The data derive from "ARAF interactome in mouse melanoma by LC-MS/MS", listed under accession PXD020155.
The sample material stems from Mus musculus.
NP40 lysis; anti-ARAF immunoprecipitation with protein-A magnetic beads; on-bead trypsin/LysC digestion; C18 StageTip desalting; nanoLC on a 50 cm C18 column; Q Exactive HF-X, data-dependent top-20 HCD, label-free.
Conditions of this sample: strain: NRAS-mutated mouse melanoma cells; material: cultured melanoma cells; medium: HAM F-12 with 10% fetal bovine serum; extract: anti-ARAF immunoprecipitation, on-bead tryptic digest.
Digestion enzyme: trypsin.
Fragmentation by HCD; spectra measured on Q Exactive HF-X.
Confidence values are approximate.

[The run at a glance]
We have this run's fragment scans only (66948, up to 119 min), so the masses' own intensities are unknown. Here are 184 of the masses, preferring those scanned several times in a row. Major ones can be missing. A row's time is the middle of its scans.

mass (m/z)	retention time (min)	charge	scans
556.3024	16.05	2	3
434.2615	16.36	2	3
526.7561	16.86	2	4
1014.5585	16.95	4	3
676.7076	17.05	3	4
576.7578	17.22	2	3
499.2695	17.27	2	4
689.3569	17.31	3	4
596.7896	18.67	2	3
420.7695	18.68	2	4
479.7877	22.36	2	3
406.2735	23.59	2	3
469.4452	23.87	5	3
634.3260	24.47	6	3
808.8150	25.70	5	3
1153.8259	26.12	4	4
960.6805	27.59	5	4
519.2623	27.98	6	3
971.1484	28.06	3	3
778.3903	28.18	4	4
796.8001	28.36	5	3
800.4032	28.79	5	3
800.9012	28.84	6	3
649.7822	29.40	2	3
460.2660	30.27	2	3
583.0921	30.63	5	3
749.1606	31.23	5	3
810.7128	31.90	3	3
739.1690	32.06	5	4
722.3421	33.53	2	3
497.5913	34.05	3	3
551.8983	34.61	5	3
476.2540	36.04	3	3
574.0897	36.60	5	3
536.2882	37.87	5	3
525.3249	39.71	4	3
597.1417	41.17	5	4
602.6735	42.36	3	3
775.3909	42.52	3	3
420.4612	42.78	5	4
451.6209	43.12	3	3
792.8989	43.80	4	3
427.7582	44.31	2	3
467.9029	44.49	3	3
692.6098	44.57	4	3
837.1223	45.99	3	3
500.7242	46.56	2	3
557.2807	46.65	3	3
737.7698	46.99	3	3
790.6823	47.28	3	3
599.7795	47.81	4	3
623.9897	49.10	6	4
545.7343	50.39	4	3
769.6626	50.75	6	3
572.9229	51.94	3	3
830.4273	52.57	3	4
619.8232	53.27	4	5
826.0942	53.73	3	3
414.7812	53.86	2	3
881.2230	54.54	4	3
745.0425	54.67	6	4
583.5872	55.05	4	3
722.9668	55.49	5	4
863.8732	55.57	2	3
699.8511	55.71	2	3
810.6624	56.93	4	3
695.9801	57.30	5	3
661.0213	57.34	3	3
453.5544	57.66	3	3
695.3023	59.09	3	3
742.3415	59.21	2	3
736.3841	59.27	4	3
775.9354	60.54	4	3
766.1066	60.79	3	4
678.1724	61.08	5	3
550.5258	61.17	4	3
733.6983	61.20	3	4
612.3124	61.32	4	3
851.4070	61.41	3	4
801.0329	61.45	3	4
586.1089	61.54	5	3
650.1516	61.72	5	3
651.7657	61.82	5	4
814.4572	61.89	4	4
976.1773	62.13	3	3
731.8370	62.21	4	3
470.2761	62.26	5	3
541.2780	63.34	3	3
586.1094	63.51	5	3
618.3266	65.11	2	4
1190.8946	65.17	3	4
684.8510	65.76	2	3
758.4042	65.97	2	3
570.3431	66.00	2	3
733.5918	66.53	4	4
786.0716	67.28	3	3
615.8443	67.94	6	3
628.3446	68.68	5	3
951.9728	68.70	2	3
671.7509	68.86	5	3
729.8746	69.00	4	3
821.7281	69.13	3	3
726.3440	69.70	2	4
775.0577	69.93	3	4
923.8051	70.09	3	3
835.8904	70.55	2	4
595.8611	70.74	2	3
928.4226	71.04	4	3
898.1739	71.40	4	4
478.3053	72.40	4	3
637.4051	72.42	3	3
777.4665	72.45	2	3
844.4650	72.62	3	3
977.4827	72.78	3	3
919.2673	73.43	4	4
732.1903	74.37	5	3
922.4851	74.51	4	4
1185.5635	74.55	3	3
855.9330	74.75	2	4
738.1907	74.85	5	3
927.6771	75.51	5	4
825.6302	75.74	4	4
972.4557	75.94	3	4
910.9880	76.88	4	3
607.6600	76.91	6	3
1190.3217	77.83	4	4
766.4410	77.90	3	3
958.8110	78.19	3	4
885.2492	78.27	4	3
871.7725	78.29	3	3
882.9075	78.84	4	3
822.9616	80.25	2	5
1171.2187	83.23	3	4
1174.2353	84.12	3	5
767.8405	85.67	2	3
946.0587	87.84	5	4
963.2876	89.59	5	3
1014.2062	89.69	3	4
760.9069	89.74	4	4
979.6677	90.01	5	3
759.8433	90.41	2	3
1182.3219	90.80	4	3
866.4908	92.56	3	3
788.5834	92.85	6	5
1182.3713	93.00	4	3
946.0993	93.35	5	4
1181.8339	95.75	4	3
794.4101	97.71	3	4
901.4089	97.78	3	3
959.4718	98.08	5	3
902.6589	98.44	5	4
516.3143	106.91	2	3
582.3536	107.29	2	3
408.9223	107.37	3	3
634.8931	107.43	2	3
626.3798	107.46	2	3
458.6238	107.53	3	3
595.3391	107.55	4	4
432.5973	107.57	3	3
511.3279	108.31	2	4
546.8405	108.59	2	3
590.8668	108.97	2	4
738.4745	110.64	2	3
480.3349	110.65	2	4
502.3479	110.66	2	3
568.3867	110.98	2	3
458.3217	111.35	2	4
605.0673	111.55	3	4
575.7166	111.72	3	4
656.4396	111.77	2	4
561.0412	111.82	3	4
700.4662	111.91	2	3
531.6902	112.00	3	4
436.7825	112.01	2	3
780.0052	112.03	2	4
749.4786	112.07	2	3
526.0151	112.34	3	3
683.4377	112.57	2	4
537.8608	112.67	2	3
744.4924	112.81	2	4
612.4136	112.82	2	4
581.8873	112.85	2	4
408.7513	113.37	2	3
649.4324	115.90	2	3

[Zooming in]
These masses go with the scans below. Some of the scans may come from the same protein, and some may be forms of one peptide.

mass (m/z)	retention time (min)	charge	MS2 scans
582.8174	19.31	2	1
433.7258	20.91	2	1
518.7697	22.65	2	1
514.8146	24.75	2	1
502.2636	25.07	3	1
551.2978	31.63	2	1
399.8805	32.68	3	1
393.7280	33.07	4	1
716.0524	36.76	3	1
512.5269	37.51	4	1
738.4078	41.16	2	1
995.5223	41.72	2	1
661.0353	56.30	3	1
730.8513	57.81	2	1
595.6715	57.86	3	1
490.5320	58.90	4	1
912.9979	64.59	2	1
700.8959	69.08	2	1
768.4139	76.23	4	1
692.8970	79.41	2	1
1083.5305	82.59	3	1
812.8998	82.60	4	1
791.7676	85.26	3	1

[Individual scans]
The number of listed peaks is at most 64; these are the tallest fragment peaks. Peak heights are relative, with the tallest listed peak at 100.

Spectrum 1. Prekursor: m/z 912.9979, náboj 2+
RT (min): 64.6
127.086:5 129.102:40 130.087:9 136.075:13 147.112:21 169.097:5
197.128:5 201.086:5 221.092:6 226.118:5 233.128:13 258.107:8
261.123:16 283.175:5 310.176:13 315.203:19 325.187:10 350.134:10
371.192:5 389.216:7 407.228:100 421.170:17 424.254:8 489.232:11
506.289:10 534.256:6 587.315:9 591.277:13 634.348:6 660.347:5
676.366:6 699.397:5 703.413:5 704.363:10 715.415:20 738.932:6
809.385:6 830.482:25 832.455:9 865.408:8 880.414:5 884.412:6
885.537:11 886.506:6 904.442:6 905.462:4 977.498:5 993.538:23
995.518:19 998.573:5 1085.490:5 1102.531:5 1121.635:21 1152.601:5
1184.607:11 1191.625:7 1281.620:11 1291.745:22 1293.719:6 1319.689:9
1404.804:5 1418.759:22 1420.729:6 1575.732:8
Top candidate: YGEALGIKYPVQVPYK (secure)
Fragment assignments: 147.112 = y1 +K | 310.176 = y2 +Y | 407.228 = y3 +P | 506.289 = y4 +V | 634.348 = y5 +Q | 830.482 = y7 +PV | 993.538 = y8 +Y | 1121.635 = y9 +K | 1291.745 = y11 +GI | 1404.804 = y12 +L | 221.092 = b2 +YG | 350.134 = b3 +E | 421.170 = b4 +A | 534.256 = b5 +L | 591.277 = b6 +G | 704.363 = b7 +I | 832.455 = b8 +K | 995.518 = b9 +Y | 1191.625 = b11 +PV | 1319.689 = b12 +Q | 660.347 = b12 2+ | 1418.759 = b13 +V | 129.102 = y1-H2O | 130.087 = y1-NH3 | 389.216 = y3-H2O | 977.498 = b9-H2O | 587.315 = b11-H2O 2+ | 676.366 = a7 | 197.128 = int PV | 201.086 = int EA | 233.128 = int YP-CO | 258.107 = int GEA | 261.123 = int YP | 325.187 = int PVQ | 371.192 = int GEAL | 424.254 = int PVQV | 136.075 = immonium Y

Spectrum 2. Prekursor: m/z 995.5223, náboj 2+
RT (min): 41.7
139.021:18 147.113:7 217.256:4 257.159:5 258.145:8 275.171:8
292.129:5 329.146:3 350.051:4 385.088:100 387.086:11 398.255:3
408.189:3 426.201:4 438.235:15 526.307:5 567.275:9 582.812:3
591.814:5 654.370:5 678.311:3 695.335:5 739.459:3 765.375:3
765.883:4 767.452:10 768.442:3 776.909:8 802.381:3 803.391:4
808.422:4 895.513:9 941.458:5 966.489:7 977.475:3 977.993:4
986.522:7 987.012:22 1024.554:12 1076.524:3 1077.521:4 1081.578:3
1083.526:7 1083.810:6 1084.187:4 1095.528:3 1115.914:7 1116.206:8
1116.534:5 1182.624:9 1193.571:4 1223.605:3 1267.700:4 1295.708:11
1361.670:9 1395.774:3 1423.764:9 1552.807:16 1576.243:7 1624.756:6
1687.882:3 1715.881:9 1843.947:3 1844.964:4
Top candidate: RQLQQLQEGTLQEYQK (secure)
Fragment assignments: 147.113 = y1 +K | 275.171 = y2 +Q | 438.235 = y3 +Y | 567.275 = y4 +E | 695.335 = y5 +Q | 808.422 = y6 +L | 966.489 = y8 +GT | 1095.528 = y9 +E | 1223.605 = y10 +Q | 398.255 = b3 +RQL | 526.307 = b4 +Q | 654.370 = b5 +Q | 767.452 = b6 +L | 895.513 = b7 +Q | 1024.554 = b8 +E | 1081.578 = b9 +G | 1182.624 = b10 +T | 591.814 = b10 2+ | 1295.708 = b11 +L | 1423.764 = b12 +Q | 1552.807 = b13 +E | 776.909 = b13 2+ | 1715.881 = b14 +Y | 1843.947 = b15 +Q | 257.159 = y2-H2O | 258.145 = y2-NH3 | 678.311 = y5-NH3 | 1077.521 = y9-H2O | 1687.882 = y14-H2O | 582.812 = b10-H2O 2+ | 739.459 = a6 | 1395.774 = a12 | 986.522 = precursor-H2O 2+ | 987.012 = precursor-NH3 2+ | 292.129 = int YQ | 1844.964 = b15 M+1

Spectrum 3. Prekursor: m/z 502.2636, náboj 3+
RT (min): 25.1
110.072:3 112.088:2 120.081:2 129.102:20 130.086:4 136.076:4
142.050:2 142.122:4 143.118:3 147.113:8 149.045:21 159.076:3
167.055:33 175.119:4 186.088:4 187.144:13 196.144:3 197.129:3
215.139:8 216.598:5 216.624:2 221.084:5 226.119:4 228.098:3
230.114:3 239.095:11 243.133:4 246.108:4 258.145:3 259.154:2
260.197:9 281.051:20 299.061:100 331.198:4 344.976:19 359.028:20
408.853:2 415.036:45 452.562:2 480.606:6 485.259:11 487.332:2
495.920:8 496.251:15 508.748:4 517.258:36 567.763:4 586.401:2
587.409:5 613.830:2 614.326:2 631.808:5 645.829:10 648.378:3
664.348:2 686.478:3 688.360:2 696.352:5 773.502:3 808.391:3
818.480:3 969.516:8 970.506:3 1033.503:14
Top candidate: ITSGIPQTERM(ox)QK (probable)
Fragment assignments: 147.113 = y1 +K | 808.391 = y6 | 1033.503 = y8 +PQ | 517.258 = y8 2+ | 645.829 = y11 2+ +SGI | 696.352 = y12 2+ +T | 215.139 = b2 +IT | 129.102 = y1-H2O | 130.086 = y1-NH3 | 258.145 = y2-NH3 | 969.516 = y8-CH4SO | 485.259 = y8-CH4SO 2+ | 508.748 = y8-NH3 2+ | 613.830 = y11-CH4SO 2+ | 664.348 = y12-CH4SO 2+ | 197.129 = b2-H2O | 187.144 = a2 | 228.098 = int TSG-H2O | 246.108 = int TSG | 112.088 = immonium R-NH3 | 614.326 = y11-CH4SO 2+ M+1

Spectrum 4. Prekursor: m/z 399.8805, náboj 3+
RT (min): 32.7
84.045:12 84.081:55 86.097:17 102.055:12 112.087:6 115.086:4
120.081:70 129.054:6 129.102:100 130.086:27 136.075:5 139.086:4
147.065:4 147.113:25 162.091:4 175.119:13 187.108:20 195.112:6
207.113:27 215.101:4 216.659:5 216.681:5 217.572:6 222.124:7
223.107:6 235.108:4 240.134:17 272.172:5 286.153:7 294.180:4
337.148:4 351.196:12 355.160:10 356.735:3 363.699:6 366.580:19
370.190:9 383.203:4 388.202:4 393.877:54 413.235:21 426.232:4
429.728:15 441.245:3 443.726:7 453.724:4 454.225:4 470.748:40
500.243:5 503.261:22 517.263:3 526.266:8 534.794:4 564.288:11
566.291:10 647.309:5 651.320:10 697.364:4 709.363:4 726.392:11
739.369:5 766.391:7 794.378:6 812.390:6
Top candidate: EKDVERFFK (secure)
Fragment assignments: 147.113 = y1 +K | 294.180 = y2 +F | 441.245 = y3 +F | 726.392 = y5 +ER | 363.699 = y5 2+ | 413.235 = y6 2+ +V | 470.748 = y7 2+ +D | 534.794 = y8 2+ +K | 526.266 = b8 2+ | 129.102 = y1-H2O | 130.086 = y1-NH3 | 709.363 = y5-NH3 | 240.134 = b2-H2O | 355.160 = b3-H2O | 454.225 = b4-H2O | 739.369 = b6-H2O | 370.190 = b6-H2O 2+ | 443.726 = b7-H2O 2+ | 517.263 = b8-H2O 2+ | 102.055 = a1 | 393.877 = precursor-H2O 3+ | 187.108 = int DV-CO | 215.101 = int DV | 286.153 = int ER | 500.243 = int DVER | 84.045 = immonium E-H2O | 84.081 = immonium K-NH3 | 112.087 = immonium R-NH3 | 120.081 = immonium F

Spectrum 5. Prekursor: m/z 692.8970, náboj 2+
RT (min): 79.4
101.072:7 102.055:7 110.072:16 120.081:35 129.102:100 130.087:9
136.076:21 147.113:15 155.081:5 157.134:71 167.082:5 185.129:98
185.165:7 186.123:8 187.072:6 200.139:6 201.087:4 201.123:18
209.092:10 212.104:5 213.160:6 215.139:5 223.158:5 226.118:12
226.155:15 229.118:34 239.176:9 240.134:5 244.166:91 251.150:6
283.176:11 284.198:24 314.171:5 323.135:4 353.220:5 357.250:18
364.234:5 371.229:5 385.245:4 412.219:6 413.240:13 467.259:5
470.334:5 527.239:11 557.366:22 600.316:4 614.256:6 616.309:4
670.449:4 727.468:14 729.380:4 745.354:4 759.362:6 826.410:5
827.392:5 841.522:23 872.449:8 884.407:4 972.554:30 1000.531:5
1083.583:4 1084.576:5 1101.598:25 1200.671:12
Top candidate: ALVEMNGISLLPK (secure)
Fragment assignments: 147.113 = y1 +K | 244.166 = y2 +P | 357.250 = y3 +L | 470.334 = y4 +L | 557.366 = y5 +S | 670.449 = y6 +I | 727.468 = y7 +G | 841.522 = y8 +N | 972.554 = y9 +M | 1101.598 = y10 +E | 1200.671 = y11 +V | 185.129 = b2 +AL | 284.198 = b3 +V | 413.240 = b4 +E | 129.102 = y1-H2O | 130.087 = y1-NH3 | 226.155 = y2-H2O | 1083.583 = y10-H2O | 1084.576 = y10-NH3 | 157.134 = a2 | 385.245 = a4 | 185.165 = int LV-CO | 201.123 = int IS | 213.160 = int LV | 229.118 = int VE | 371.229 = int GISL | 102.055 = immonium E

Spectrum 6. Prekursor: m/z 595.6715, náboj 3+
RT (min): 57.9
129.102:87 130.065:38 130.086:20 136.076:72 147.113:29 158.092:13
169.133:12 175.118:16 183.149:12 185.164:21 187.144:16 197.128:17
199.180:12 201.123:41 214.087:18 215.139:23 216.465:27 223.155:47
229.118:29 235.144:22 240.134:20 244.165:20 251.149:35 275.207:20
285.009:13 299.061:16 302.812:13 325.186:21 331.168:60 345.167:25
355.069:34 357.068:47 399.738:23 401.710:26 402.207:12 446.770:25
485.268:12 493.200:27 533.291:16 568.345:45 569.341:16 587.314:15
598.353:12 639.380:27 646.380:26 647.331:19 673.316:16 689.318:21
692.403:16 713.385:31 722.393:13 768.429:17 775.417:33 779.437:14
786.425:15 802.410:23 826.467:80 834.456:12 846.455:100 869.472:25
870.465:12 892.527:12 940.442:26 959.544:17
Top candidate: VELKENLIAELEEKK (secure)
Fragment assignments: 147.113 = y1 +K | 275.207 = y2 +K | 533.291 = y4 +EE | 646.380 = y5 +L | 775.417 = y6 +E | 846.455 = y7 +A | 959.544 = y8 +I | 229.118 = b2 +VE | 713.385 = b6 | 826.467 = b7 +L | 129.102 = y1-H2O | 130.086 = y1-NH3 | 834.456 = y14-H2O 2+ | 201.123 = a2 | 485.268 = int LKEN

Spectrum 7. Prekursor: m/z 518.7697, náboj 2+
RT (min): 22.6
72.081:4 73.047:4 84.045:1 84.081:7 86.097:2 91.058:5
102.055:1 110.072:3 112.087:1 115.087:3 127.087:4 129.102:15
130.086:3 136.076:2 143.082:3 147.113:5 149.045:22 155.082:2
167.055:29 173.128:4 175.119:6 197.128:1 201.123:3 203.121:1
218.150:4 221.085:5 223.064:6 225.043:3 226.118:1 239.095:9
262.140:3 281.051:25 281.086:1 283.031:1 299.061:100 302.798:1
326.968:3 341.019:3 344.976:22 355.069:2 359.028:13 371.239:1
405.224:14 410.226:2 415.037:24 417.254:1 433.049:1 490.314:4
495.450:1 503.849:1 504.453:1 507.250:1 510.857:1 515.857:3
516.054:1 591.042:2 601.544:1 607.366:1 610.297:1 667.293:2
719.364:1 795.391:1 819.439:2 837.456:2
Top candidate: AAVKEFEDK (probable)
Fragment assignments: 147.113 = y1 +K | 262.140 = y2 +D | 667.293 = y5 +EFE | 795.391 = y6 +K | 143.082 = b2 +AA | 129.102 = y1-H2O | 130.086 = y1-NH3 | 115.087 = a2 | 72.081 = immonium V | 84.045 = immonium E-H2O | 84.081 = immonium K-NH3 | 102.055 = immonium E

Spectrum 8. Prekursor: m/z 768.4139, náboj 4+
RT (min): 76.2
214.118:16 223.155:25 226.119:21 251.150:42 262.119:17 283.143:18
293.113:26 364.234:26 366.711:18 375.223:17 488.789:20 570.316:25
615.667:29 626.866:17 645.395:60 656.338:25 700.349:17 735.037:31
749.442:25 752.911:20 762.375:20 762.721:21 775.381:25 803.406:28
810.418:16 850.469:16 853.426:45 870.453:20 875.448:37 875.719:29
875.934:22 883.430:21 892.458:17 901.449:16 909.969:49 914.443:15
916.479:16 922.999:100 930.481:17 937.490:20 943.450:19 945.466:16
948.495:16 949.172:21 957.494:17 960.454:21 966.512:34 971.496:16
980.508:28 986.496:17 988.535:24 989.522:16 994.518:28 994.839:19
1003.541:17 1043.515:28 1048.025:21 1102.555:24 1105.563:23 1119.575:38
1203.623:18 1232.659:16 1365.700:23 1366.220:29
Top candidate: RKPAPAQLNYLLTDEQIMEDLRTLNK (probable)
Fragment assignments: 988.535 = y8 | 1119.575 = y9 +M | 1232.659 = y10 +I | 853.426 = y14 2+ | 909.969 = y15 2+ +L | 966.512 = y16 2+ +L | 1048.025 = y17 2+ +Y | 749.442 = b7 | 375.223 = b7 2+ | 488.789 = b9 2+ +LN | 570.316 = b10 2+ +Y | 626.866 = b11 2+ +L | 937.490 = b24 3+ | 971.496 = y8-NH3 | 1102.555 = y9-NH3 | 901.449 = y15-NH3 2+ | 957.494 = y16-H2O 2+ | 366.711 = b7-NH3 2+

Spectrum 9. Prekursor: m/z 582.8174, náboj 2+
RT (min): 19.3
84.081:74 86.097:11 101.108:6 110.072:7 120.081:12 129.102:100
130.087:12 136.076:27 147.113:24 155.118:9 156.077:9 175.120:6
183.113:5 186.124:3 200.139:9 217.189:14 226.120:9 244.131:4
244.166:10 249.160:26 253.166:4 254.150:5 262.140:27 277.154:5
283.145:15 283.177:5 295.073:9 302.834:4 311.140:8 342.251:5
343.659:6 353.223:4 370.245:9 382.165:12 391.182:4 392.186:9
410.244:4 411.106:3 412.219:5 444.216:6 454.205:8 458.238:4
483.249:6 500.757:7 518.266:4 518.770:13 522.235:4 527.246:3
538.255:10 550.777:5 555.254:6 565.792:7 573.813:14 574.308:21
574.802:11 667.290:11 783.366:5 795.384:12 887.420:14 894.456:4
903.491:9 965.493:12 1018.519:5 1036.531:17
Compared with scan 7, this peptide measures about 128.10 Da heavier. Recurring here: that scan's y1, y2, y5 and y6.
Top candidate: KAAVKEFEDK (secure)
Fragment assignments: 147.113 = y1 +K | 262.140 = y2 +D | 391.182 = y3 +E | 538.255 = y4 +F | 667.290 = y5 +E | 795.384 = y6 +K | 894.456 = y7 +V | 965.493 = y8 +A | 483.249 = y8 2+ | 1036.531 = y9 +A | 518.770 = y9 2+ | 200.139 = b2 +KA | 370.245 = b4 +AV | 903.491 = b8 | 1018.519 = b9 +D | 129.102 = y1-H2O | 130.087 = y1-NH3 | 244.131 = y2-H2O | 183.113 = b2-NH3 | 253.166 = b3-H2O | 254.150 = b3-NH3 | 500.757 = b9-H2O 2+ | 101.108 = a1 | 342.251 = a4 | 573.813 = precursor-H2O 2+ | 574.308 = precursor-NH3 2+ | 84.081 = immonium K-NH3 | 120.081 = immonium F

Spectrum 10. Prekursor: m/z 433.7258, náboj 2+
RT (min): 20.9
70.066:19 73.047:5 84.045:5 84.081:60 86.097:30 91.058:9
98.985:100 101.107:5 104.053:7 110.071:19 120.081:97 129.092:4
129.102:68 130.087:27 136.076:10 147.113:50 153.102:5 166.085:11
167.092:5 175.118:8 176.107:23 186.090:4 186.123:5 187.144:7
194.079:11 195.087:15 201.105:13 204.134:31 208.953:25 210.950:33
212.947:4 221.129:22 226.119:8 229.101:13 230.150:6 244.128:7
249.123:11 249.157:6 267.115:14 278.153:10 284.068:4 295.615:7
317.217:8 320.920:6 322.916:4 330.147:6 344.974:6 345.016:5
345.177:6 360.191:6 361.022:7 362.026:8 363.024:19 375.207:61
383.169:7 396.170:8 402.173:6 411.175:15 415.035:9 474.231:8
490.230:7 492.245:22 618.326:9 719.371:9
Top candidate: FTKDPMK (secure)
Fragment assignments: 147.113 = y1 +K | 278.153 = y2 +M | 375.207 = y3 +P | 490.230 = y4 +D | 618.326 = y5 +K | 719.371 = y6 +T | 360.191 = y6 2+ | 249.123 = b2 +FT | 492.245 = b4 +KD | 129.102 = y1-H2O | 130.087 = y1-NH3 | 474.231 = b4-H2O | 221.129 = a2 | 345.177 = int TKD | 70.066 = immonium P | 84.081 = immonium K-NH3 | 101.107 = immonium K | 104.053 = immonium M | 120.081 = immonium F

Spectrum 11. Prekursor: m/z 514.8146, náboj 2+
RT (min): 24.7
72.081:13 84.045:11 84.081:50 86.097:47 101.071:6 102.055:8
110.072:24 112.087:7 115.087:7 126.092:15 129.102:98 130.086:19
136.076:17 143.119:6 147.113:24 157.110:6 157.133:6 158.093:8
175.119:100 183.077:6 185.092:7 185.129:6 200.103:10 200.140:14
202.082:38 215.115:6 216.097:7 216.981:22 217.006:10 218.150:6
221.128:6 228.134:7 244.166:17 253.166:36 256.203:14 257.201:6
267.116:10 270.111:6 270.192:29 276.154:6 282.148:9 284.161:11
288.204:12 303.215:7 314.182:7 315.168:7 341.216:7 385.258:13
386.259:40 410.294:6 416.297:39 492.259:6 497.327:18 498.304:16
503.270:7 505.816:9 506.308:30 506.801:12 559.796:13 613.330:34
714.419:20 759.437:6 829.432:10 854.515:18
Top candidate: IRDIDLKR (favoured)
Fragment assignments: 175.119 = y1 +R | 303.215 = y2 +K | 416.297 = y3 +L | 759.437 = y6 +DID | 270.192 = b2 +IR | 498.304 = b4 +DI | 613.330 = b5 +D | 854.515 = b7 +LK | 157.110 = y1-H2O | 158.093 = y1-NH3 | 253.166 = b2-NH3 | 84.081 = immonium K-NH3 | 86.097 = immonium L/I | 112.087 = immonium R-NH3

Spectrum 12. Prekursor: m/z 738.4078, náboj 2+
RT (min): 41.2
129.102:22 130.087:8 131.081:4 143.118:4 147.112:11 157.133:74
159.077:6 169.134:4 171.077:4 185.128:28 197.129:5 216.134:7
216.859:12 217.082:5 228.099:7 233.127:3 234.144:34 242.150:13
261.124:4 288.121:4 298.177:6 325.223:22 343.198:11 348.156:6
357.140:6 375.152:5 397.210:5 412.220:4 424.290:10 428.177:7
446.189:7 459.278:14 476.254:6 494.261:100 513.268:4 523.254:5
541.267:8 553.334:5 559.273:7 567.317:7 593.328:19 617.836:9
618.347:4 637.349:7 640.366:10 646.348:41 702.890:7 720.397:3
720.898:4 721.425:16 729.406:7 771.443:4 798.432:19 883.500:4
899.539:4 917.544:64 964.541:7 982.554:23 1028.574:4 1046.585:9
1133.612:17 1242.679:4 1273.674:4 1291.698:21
Top candidate: AIGTSEPVKVPYSK (secure)
Fragment assignments: 147.112 = y1 +K | 234.144 = y2 +S | 397.210 = y3 +Y | 494.261 = y4 +P | 593.328 = y5 +V | 721.425 = y6 +K | 917.544 = y8 +PV | 459.278 = y8 2+ | 1046.585 = y9 +E | 1133.612 = y10 +S | 567.317 = y10 2+ | 617.836 = y11 2+ +T | 1291.698 = y12 +G | 646.348 = y12 2+ | 702.890 = y13 2+ +I | 185.128 = b2 +AI | 242.150 = b3 +G | 343.198 = b4 +T | 559.273 = b6 +SE | 883.500 = b9 +PVK | 982.554 = b10 +V | 1242.679 = b12 +PY | 129.102 = y1-H2O | 130.087 = y1-NH3 | 216.134 = y2-H2O | 476.254 = y4-H2O | 899.539 = y8-H2O | 1028.574 = y9-H2O | 1273.674 = y12-H2O | 637.349 = y12-H2O 2+ | 412.220 = b5-H2O | 541.267 = b6-H2O | 964.541 = b10-H2O | 157.133 = a2 | 729.406 = precursor-H2O 2+ | 131.081 = int GT-CO | 159.077 = int GT | 169.134 = int PV-CO | 197.129 = int PV | 217.082 = int SE | 233.127 = int PY-CO | 261.124 = int PY | 325.223 = int PVK | 348.156 = int PYS | 375.152 = int GTSE | 424.290 = int PVKV

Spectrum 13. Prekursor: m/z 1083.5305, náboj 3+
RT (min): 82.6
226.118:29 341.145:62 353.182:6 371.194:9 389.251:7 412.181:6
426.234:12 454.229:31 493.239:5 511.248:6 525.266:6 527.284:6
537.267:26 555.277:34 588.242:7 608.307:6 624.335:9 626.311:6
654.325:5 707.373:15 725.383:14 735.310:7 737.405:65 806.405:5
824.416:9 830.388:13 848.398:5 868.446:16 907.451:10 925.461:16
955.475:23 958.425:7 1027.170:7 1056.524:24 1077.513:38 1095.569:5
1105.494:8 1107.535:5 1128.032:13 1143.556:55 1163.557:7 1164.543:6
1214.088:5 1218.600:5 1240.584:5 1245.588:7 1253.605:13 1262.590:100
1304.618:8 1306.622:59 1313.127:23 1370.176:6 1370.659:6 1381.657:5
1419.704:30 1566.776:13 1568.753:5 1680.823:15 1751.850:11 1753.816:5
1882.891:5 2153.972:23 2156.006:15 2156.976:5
Top candidate: VAPQDLTPTATPSSMANFLYSTSMPNHTIR (secure)
Fragment assignments: 389.251 = y3 +TIR | 737.405 = y6 +PNH | 868.446 = y7 +M | 955.475 = y8 +S | 1056.524 = y9 +T | 1143.556 = y10 +S | 1306.622 = y11 +Y | 1419.704 = y12 +L | 1566.776 = y13 +F | 1680.823 = y14 +N | 1751.850 = y15 +A | 1882.891 = y16 +M | 1077.513 = y19 2+ +PSS | 1128.032 = y20 2+ +T | 1163.557 = y21 2+ +A | 1262.590 = y23 2+ +PT | 1313.127 = y24 2+ +T | 511.248 = b5 | 624.335 = b6 +L | 725.383 = b7 +T | 1095.569 = b11 | 1568.753 = b16 | 1253.605 = y23-H2O 2+ | 1304.618 = y24-NH3 2+ | 493.239 = b5-H2O | 707.373 = b7-H2O | 226.118 = int PQ | 341.145 = int PQD | 371.194 = int TPTA | 412.181 = int APQD | 454.229 = int PQDL | 555.277 = int PQDLT | 588.242 = int PSSMAN

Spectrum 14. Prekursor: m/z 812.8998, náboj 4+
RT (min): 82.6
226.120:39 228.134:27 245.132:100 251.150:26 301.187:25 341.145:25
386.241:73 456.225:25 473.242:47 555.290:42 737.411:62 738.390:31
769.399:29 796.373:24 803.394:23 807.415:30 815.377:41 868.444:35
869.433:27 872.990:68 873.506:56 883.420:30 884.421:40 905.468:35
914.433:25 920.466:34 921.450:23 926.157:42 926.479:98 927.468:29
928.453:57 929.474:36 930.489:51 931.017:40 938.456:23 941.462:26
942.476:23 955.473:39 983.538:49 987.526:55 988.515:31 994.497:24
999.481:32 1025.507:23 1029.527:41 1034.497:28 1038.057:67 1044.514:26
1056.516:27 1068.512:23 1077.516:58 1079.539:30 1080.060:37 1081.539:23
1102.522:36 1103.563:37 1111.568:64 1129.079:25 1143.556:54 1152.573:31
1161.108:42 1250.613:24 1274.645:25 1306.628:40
Same neutral mass as scan 13, at another charge and at about the same time. Shared peaks include scan 13's y6, y7, y8, y9, y10, y11 and y19 2+.
Top candidate: VAPQDLTPTATPSSMANFLYSTSMPNHTIR (uncertain)
Fragment assignments: 737.411 = y6 | 868.444 = y7 +M | 955.473 = y8 +S | 1056.516 = y9 +T | 1143.556 = y10 +S | 1306.628 = y11 +Y | 1077.516 = y19 2+ | 938.456 = y8-NH3 | 1068.512 = y19-H2O 2+ | 905.468 = b9-H2O

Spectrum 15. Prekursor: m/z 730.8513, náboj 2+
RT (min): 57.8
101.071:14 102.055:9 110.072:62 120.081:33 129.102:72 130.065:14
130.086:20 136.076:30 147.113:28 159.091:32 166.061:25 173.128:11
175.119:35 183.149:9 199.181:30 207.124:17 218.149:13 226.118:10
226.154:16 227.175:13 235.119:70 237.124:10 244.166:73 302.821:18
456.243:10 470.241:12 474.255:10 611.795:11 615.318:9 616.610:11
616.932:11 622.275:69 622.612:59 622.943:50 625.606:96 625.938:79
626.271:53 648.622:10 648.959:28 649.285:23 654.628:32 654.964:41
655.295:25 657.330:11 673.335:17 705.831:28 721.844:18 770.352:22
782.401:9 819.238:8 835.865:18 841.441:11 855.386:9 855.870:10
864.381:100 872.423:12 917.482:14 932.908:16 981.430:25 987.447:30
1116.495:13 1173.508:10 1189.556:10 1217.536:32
Top candidate: DSWDRLVDETPK (secure)
Fragment assignments: 147.113 = y1 +K | 244.166 = y2 +P | 474.255 = y4 +ET | 673.335 = y11 2+ | 872.423 = b7 | 987.447 = b8 +D | 1116.495 = b9 +E | 1217.536 = b10 +T | 129.102 = y1-H2O | 130.086 = y1-NH3 | 226.154 = y2-H2O | 456.243 = y4-H2O | 855.386 = b7-NH3 | 649.285 = b11-NH3 2+ | 721.844 = precursor-H2O 2+ | 102.055 = immonium E | 159.091 = immonium W

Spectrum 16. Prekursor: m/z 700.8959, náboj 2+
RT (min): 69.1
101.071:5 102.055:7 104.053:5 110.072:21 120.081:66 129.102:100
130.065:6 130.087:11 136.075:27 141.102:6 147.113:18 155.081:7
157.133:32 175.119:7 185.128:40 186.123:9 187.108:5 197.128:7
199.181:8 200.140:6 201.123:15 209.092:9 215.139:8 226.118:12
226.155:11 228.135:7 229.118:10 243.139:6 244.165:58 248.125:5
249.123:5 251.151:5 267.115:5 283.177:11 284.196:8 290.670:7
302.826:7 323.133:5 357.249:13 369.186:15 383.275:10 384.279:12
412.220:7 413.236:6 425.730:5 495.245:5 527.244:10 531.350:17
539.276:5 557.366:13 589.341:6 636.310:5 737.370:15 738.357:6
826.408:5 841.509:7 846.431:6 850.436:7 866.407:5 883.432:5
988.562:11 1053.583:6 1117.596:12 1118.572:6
Against scan 5, the neutral mass is about 16.00 Da heavier. The peaks in common include scan 5's b2, b3, b4, y1, y2, y3, y5 and y8. Shifted by that mass: that scan's y9 to 988.562, y10 to 1117.596.
Top candidate: ALVEM(ox)NGISLLPK (secure)
Fragment assignments: 147.113 = y1 +K | 244.165 = y2 +P | 357.249 = y3 +L | 557.366 = y5 +SL | 841.509 = y8 +NGI | 988.562 = y9 +M(ox) | 1117.596 = y10 +E | 185.128 = b2 +AL | 284.196 = b3 +V | 413.236 = b4 +E | 129.102 = y1-H2O | 130.087 = y1-NH3 | 226.155 = y2-H2O | 826.408 = b8-H2O | 157.133 = a2 | 102.055 = immonium E | 104.053 = immonium M

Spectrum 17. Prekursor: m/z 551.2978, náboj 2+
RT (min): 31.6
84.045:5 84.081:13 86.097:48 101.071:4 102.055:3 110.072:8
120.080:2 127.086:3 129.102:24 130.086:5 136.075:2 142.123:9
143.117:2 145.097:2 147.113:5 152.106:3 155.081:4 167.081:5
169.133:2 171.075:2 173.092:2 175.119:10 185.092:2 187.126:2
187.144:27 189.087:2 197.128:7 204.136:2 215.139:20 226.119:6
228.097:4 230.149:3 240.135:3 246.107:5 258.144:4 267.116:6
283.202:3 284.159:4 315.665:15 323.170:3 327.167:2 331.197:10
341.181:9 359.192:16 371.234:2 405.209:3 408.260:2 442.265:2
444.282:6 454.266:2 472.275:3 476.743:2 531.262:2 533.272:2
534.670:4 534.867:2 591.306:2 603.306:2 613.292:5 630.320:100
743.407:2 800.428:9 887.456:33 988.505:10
Compared with scan 3, the neutral mass is about 403.19 Da lighter. The peaks in common include scan 3's b2. Shifted by that mass, divided by the ion's charge: that scan's y6 to 405.209 (y3 here), y8 to 630.320 (y5 here), y8 2+ to 315.665 (y5 2+ here).
Top candidate: ITSGIPQTER (secure)
Fragment assignments: 175.119 = y1 +R | 405.209 = y3 +TE | 533.272 = y4 +Q | 630.320 = y5 +P | 315.665 = y5 2+ | 743.407 = y6 +I | 800.428 = y7 +G | 887.456 = y8 +S | 988.505 = y9 +T | 215.139 = b2 +IT | 359.192 = b4 +SG | 472.275 = b5 +I | 613.292 = y5-NH3 | 197.128 = b2-H2O | 284.159 = b3-H2O | 341.181 = b4-H2O | 454.266 = b5-H2O | 187.144 = a2 | 331.197 = a4 | 444.282 = a5 | 171.075 = int TS-H2O | 189.087 = int TS | 226.119 = int PQ | 228.097 = int TSG-H2O | 240.135 = int SGI-H2O | 246.107 = int TSG | 258.144 = int SGI | 327.167 = int PQT | 84.045 = immonium E-H2O | 86.097 = immonium L/I | 101.071 = immonium Q | 102.055 = immonium E

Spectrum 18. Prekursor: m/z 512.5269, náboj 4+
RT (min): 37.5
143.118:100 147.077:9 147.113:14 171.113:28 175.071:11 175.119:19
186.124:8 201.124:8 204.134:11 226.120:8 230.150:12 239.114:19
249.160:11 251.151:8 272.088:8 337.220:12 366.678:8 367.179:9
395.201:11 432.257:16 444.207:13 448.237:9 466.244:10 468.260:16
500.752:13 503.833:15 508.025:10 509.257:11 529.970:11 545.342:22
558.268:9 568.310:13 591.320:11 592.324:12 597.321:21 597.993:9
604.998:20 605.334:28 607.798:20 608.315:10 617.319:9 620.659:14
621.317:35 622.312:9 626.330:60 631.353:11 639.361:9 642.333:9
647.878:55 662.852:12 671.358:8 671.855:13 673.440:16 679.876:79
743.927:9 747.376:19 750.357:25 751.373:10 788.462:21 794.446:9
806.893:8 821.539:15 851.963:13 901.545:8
Top candidate: GLSSDTKPM(ox)VNLDKLKER (secure)
Fragment assignments: 175.119 = y1 +R | 432.257 = y3 +KE | 545.342 = y4 +L | 673.440 = y5 +K | 337.220 = y5 2+ | 788.462 = y6 +D | 901.545 = y7 +L | 631.353 = y10 2+ +M(ox)VN | 679.876 = y11 2+ +P | 743.927 = y12 2+ +K | 794.446 = y13 2+ +T | 529.970 = y13 3+ | 851.963 = y14 2+ +D | 568.310 = y14 3+ | 597.321 = y15 3+ +S | 626.330 = y16 3+ +S | 171.113 = b2 +GL | 647.878 = y11-CH4SO 2+ | 671.358 = y11-NH3 2+ | 621.317 = b12-H2O 2+ | 143.118 = a2 | 230.150 = a3 | 508.025 = precursor-H2O 4+ | 147.077 = int SS-CO | 175.071 = int SS | 201.124 = int LS | 671.855 = y11-NH3 2+ M+1

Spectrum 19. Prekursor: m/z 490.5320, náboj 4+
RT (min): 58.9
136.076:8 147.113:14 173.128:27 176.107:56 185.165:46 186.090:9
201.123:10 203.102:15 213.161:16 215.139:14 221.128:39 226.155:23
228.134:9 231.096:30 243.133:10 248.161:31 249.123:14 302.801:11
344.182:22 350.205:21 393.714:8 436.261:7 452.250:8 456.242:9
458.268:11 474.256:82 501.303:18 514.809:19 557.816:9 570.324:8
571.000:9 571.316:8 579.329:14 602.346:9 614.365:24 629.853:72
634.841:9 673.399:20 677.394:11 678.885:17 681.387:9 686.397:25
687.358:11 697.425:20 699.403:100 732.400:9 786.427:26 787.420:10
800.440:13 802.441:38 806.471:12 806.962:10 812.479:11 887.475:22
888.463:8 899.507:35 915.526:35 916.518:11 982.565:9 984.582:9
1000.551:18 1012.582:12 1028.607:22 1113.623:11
Top candidate: FTVTRPFQGLIPKPETK (secure)
Fragment assignments: 147.113 = y1 +K | 248.161 = y2 +T | 474.256 = y4 +PE | 602.346 = y5 +K | 699.403 = y6 +P | 350.205 = y6 2+ | 812.479 = y7 +I | 806.471 = y14 2+ | 571.000 = y15 3+ +V | 249.123 = b2 +FT | 571.316 = b15 3+ | 456.242 = y4-H2O | 681.387 = y6-H2O | 221.128 = a2 | 452.250 = int PKPE
Probably co-isolated: VLTELLEQERLK (3+, m/z 490.96): 213.161 = b2 | 673.399 = y5 | 802.441 = y6 | 915.526 = y7 | 1028.607 = y8

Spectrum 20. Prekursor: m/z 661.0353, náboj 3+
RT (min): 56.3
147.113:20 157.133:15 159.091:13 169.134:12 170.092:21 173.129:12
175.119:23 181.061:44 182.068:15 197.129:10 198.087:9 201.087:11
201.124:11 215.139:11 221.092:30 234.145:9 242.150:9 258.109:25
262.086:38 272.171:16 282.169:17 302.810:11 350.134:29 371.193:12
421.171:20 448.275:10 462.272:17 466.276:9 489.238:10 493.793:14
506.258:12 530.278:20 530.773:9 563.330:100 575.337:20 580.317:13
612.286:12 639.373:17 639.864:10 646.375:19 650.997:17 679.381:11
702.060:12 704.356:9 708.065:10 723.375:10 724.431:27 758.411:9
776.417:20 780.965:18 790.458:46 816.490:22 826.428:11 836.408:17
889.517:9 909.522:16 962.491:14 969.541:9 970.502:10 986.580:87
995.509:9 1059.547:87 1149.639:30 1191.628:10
Compared with scan 1, this peptide measures about 156.10 Da heavier. The peaks in common include scan 1's b2, b3, b4, b7, b9 and b11. Shifted by that mass: scan 1's y2 to 466.276 (y3 here), y3 to 563.330 (y4 here), y5 to 790.458 (y6 here), y7 to 986.580 (y8 here), y8 to 1149.639 (y9 here).
Top candidate: YGEALGIKYPVQVPYKR (secure)
Fragment assignments: 175.119 = y1 +R | 466.276 = y3 +YK | 563.330 = y4 +P | 282.169 = y4 2+ | 790.458 = y6 +QV | 889.517 = y7 +V | 986.580 = y8 +P | 493.793 = y8 2+ | 1149.639 = y9 +Y | 639.373 = y10 2+ +K | 724.431 = y12 2+ +GI | 780.965 = y13 2+ +L | 816.490 = y14 2+ +A | 909.522 = y16 2+ +GE | 221.092 = b2 +YG | 350.134 = b3 +E | 421.171 = b4 +A | 704.356 = b7 +LGI | 995.509 = b9 +KY | 1191.628 = b11 +PV | 758.411 = b14 2+ +QVP | 969.541 = y8-NH3 | 169.134 = int PV-CO | 197.129 = int PV | 201.087 = int EA | 242.150 = int ALG | 258.109 = int GEA | 371.193 = int GEAL | 462.272 = int GIKY

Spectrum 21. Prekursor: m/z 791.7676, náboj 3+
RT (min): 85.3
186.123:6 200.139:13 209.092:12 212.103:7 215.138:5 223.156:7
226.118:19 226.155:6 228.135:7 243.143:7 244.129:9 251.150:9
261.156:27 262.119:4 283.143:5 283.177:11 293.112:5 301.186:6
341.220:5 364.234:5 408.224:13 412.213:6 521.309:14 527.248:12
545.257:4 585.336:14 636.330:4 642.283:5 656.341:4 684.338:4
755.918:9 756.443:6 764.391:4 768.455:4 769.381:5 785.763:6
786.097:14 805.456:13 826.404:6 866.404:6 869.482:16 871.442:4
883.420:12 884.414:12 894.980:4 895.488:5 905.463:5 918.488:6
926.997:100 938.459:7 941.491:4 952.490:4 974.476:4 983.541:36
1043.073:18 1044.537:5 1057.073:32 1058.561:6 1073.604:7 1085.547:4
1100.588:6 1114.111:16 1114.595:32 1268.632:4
Top candidate: LSRIDIANTLREQVQDLFNK (probable)
Fragment assignments: 261.156 = y2 +NK | 408.224 = y3 +F | 521.309 = y4 +L | 636.330 = y5 +D | 764.391 = y6 +Q | 894.980 = y15 2+ | 952.490 = y16 2+ +D | 585.336 = b5 | 755.918 = b13 2+ | 805.456 = b14 2+ +V | 869.482 = b15 2+ +Q | 926.997 = b16 2+ +D | 983.541 = b17 2+ +L | 1057.073 = b18 2+ +F | 1114.111 = b19 2+ +N | 243.143 = y2-H2O | 244.129 = y2-NH3 | 918.488 = b16-NH3 2+ | 785.763 = precursor-H2O 3+ | 786.097 = precursor-NH3 3+ | 200.139 = int QV-CO | 215.138 = int TL | 228.135 = int QV | 262.119 = int FN | 895.488 = y15 2+ M+1

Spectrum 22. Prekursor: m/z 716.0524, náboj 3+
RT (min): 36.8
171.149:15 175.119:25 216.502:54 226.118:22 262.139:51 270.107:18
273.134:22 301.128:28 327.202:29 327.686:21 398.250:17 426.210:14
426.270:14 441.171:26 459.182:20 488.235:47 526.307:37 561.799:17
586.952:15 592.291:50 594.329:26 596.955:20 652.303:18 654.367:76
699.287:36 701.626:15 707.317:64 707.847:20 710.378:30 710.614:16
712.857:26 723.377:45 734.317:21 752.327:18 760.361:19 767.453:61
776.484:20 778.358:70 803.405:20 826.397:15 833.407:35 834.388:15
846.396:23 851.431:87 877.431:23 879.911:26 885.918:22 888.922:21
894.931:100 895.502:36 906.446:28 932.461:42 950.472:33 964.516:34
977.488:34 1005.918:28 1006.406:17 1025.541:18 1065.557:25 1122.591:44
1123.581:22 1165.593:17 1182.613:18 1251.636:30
Compared with scan 2, the neutral mass is about 156.11 Da heavier. Recurring here: that scan's b3, b4, b5, b6, b7 and b10. Moved by the same mass: that scan's y3 to 594.329 (y4 here), y4 to 723.377 (y5 here), y5 to 851.431 (y6 here), y6 to 964.516 (y7 here), y8 to 1122.591 (y9 here).
Top candidate: RQLQQLQEGTLQEYQKR (secure)
Fragment assignments: 175.119 = y1 +R | 594.329 = y4 +YQK | 723.377 = y5 +E | 851.431 = y6 +Q | 964.516 = y7 +L | 1065.557 = y8 +T | 1122.591 = y9 +G | 561.799 = y9 2+ | 1251.636 = y10 +E | 398.250 = b3 +RQL | 526.307 = b4 +Q | 654.367 = b5 +Q | 327.686 = b5 2+ | 767.453 = b6 +L | 895.502 = b7 +Q | 1182.613 = b10 +EGT | 1165.593 = b10-NH3 | 710.378 = precursor-NH3 3+

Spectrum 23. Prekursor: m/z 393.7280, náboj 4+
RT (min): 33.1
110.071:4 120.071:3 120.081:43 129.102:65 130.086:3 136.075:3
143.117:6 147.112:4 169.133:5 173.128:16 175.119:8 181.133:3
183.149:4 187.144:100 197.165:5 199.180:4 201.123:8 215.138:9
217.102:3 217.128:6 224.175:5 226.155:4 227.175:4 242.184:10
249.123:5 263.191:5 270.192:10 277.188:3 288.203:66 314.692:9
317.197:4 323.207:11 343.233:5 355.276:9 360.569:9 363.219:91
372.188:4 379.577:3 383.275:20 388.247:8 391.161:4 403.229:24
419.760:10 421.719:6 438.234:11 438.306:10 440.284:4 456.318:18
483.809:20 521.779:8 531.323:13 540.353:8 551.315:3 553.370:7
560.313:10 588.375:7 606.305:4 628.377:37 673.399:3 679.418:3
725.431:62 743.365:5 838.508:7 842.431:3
Top candidate: RILFSIVHDKSEK (probable)
Fragment assignments: 147.112 = y1 +K | 606.305 = y5 | 743.365 = y6 +H | 372.188 = y6 2+ | 842.431 = y7 +V | 421.719 = y7 2+ | 521.779 = y9 2+ +SI | 270.192 = b2 +RI | 383.275 = b3 +L | 129.102 = y1-H2O | 130.086 = y1-NH3 | 355.276 = a3 | 110.071 = immonium H | 120.081 = immonium F
Probably co-isolated: TLKLPPKDLR (3+, m/z 394.25): 175.119 = y1 | 215.138 = b2 | 288.203 = y2 | 343.233 = b3 | 403.229 = y3 | 456.318 = b4 | 531.323 = y4 | 553.370 = b5 | 628.377 = y5 | 725.431 = y6 | 838.508 = y7

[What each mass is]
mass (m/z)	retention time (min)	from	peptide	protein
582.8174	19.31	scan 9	KAAVKEFEDK	Suds3
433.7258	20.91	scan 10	FTKDPMK	Gtf2ird1
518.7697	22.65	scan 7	AAVKEFEDK	Suds3
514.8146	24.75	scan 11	IRDIDLKR (uncertain)	Srsf5, if the peptide is right
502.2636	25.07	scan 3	ITSGIPQTERM(ox)QK	Sarnp
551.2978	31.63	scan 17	ITSGIPQTER	Sarnp
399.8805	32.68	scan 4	EKDVERFFK	Srsf5
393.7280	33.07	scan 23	RILFSIVHDKSEK	Gtf2ird1
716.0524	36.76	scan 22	RQLQQLQEGTLQEYQKR	Suds3
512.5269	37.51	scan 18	GLSSDTKPM(ox)VNLDKLKER	Sarnp
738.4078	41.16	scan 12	AIGTSEPVKVPYSK	Gtf2ird1
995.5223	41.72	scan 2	RQLQQLQEGTLQEYQK	Suds3
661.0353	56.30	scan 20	YGEALGIKYPVQVPYKR	Gtf2ird1
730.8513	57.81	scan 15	DSWDRLVDETPK	Gtf2ird1
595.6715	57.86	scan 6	VELKENLIAELEEKK	Suds3
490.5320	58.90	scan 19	FTVTRPFQGLIPKPETK	Gtf2ird1
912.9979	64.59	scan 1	YGEALGIKYPVQVPYK	Gtf2ird1
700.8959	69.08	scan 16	ALVEM(ox)NGISLLPK	Gtf2ird1
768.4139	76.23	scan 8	RKPAPAQLNYLLTDEQIMEDLRTLNK	Suds3
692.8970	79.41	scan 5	ALVEMNGISLLPK	Gtf2ird1
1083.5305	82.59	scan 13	VAPQDLTPTATPSSMANFLYSTSMPNHTIR	Gtf2ird1
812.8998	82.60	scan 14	VAPQDLTPTATPSSMANFLYSTSMPNHTIR (uncertain)	Gtf2ird1, if the peptide is right
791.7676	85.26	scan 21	LSRIDIANTLREQVQDLFNK	Gtf2ird1

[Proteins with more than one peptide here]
- Scans 1, 5, 10, 12, 13, 15, 16, 19, 20, 21 and 23: 10 peptides of General transcription factor II-I repeat domain-containing protein 1 (Gtf2ird1, Q9JI57). These scans cover residues 213-225, 239-268, 325-337, 437-443, 580-593, 658-669, 681-700, 702-718 and 760-776 of its 1104 residues. Scan 14 may belong here too.
- Scans 2, 6, 7, 8, 9 and 22: 6 peptides of Sin3 histone deacetylase corepressor complex component SDS3 (Suds3, Q8BR65). These scans cover residues 82-98, 133-142, 144-158 and 200-225 of its 328 residues.
- Scans 3, 17 and 18: 3 peptides of SAP domain-containing ribonucleoprotein (Sarnp, Q9D1J3). These scans cover residues 93-105 and 136-153 of its 210 residues.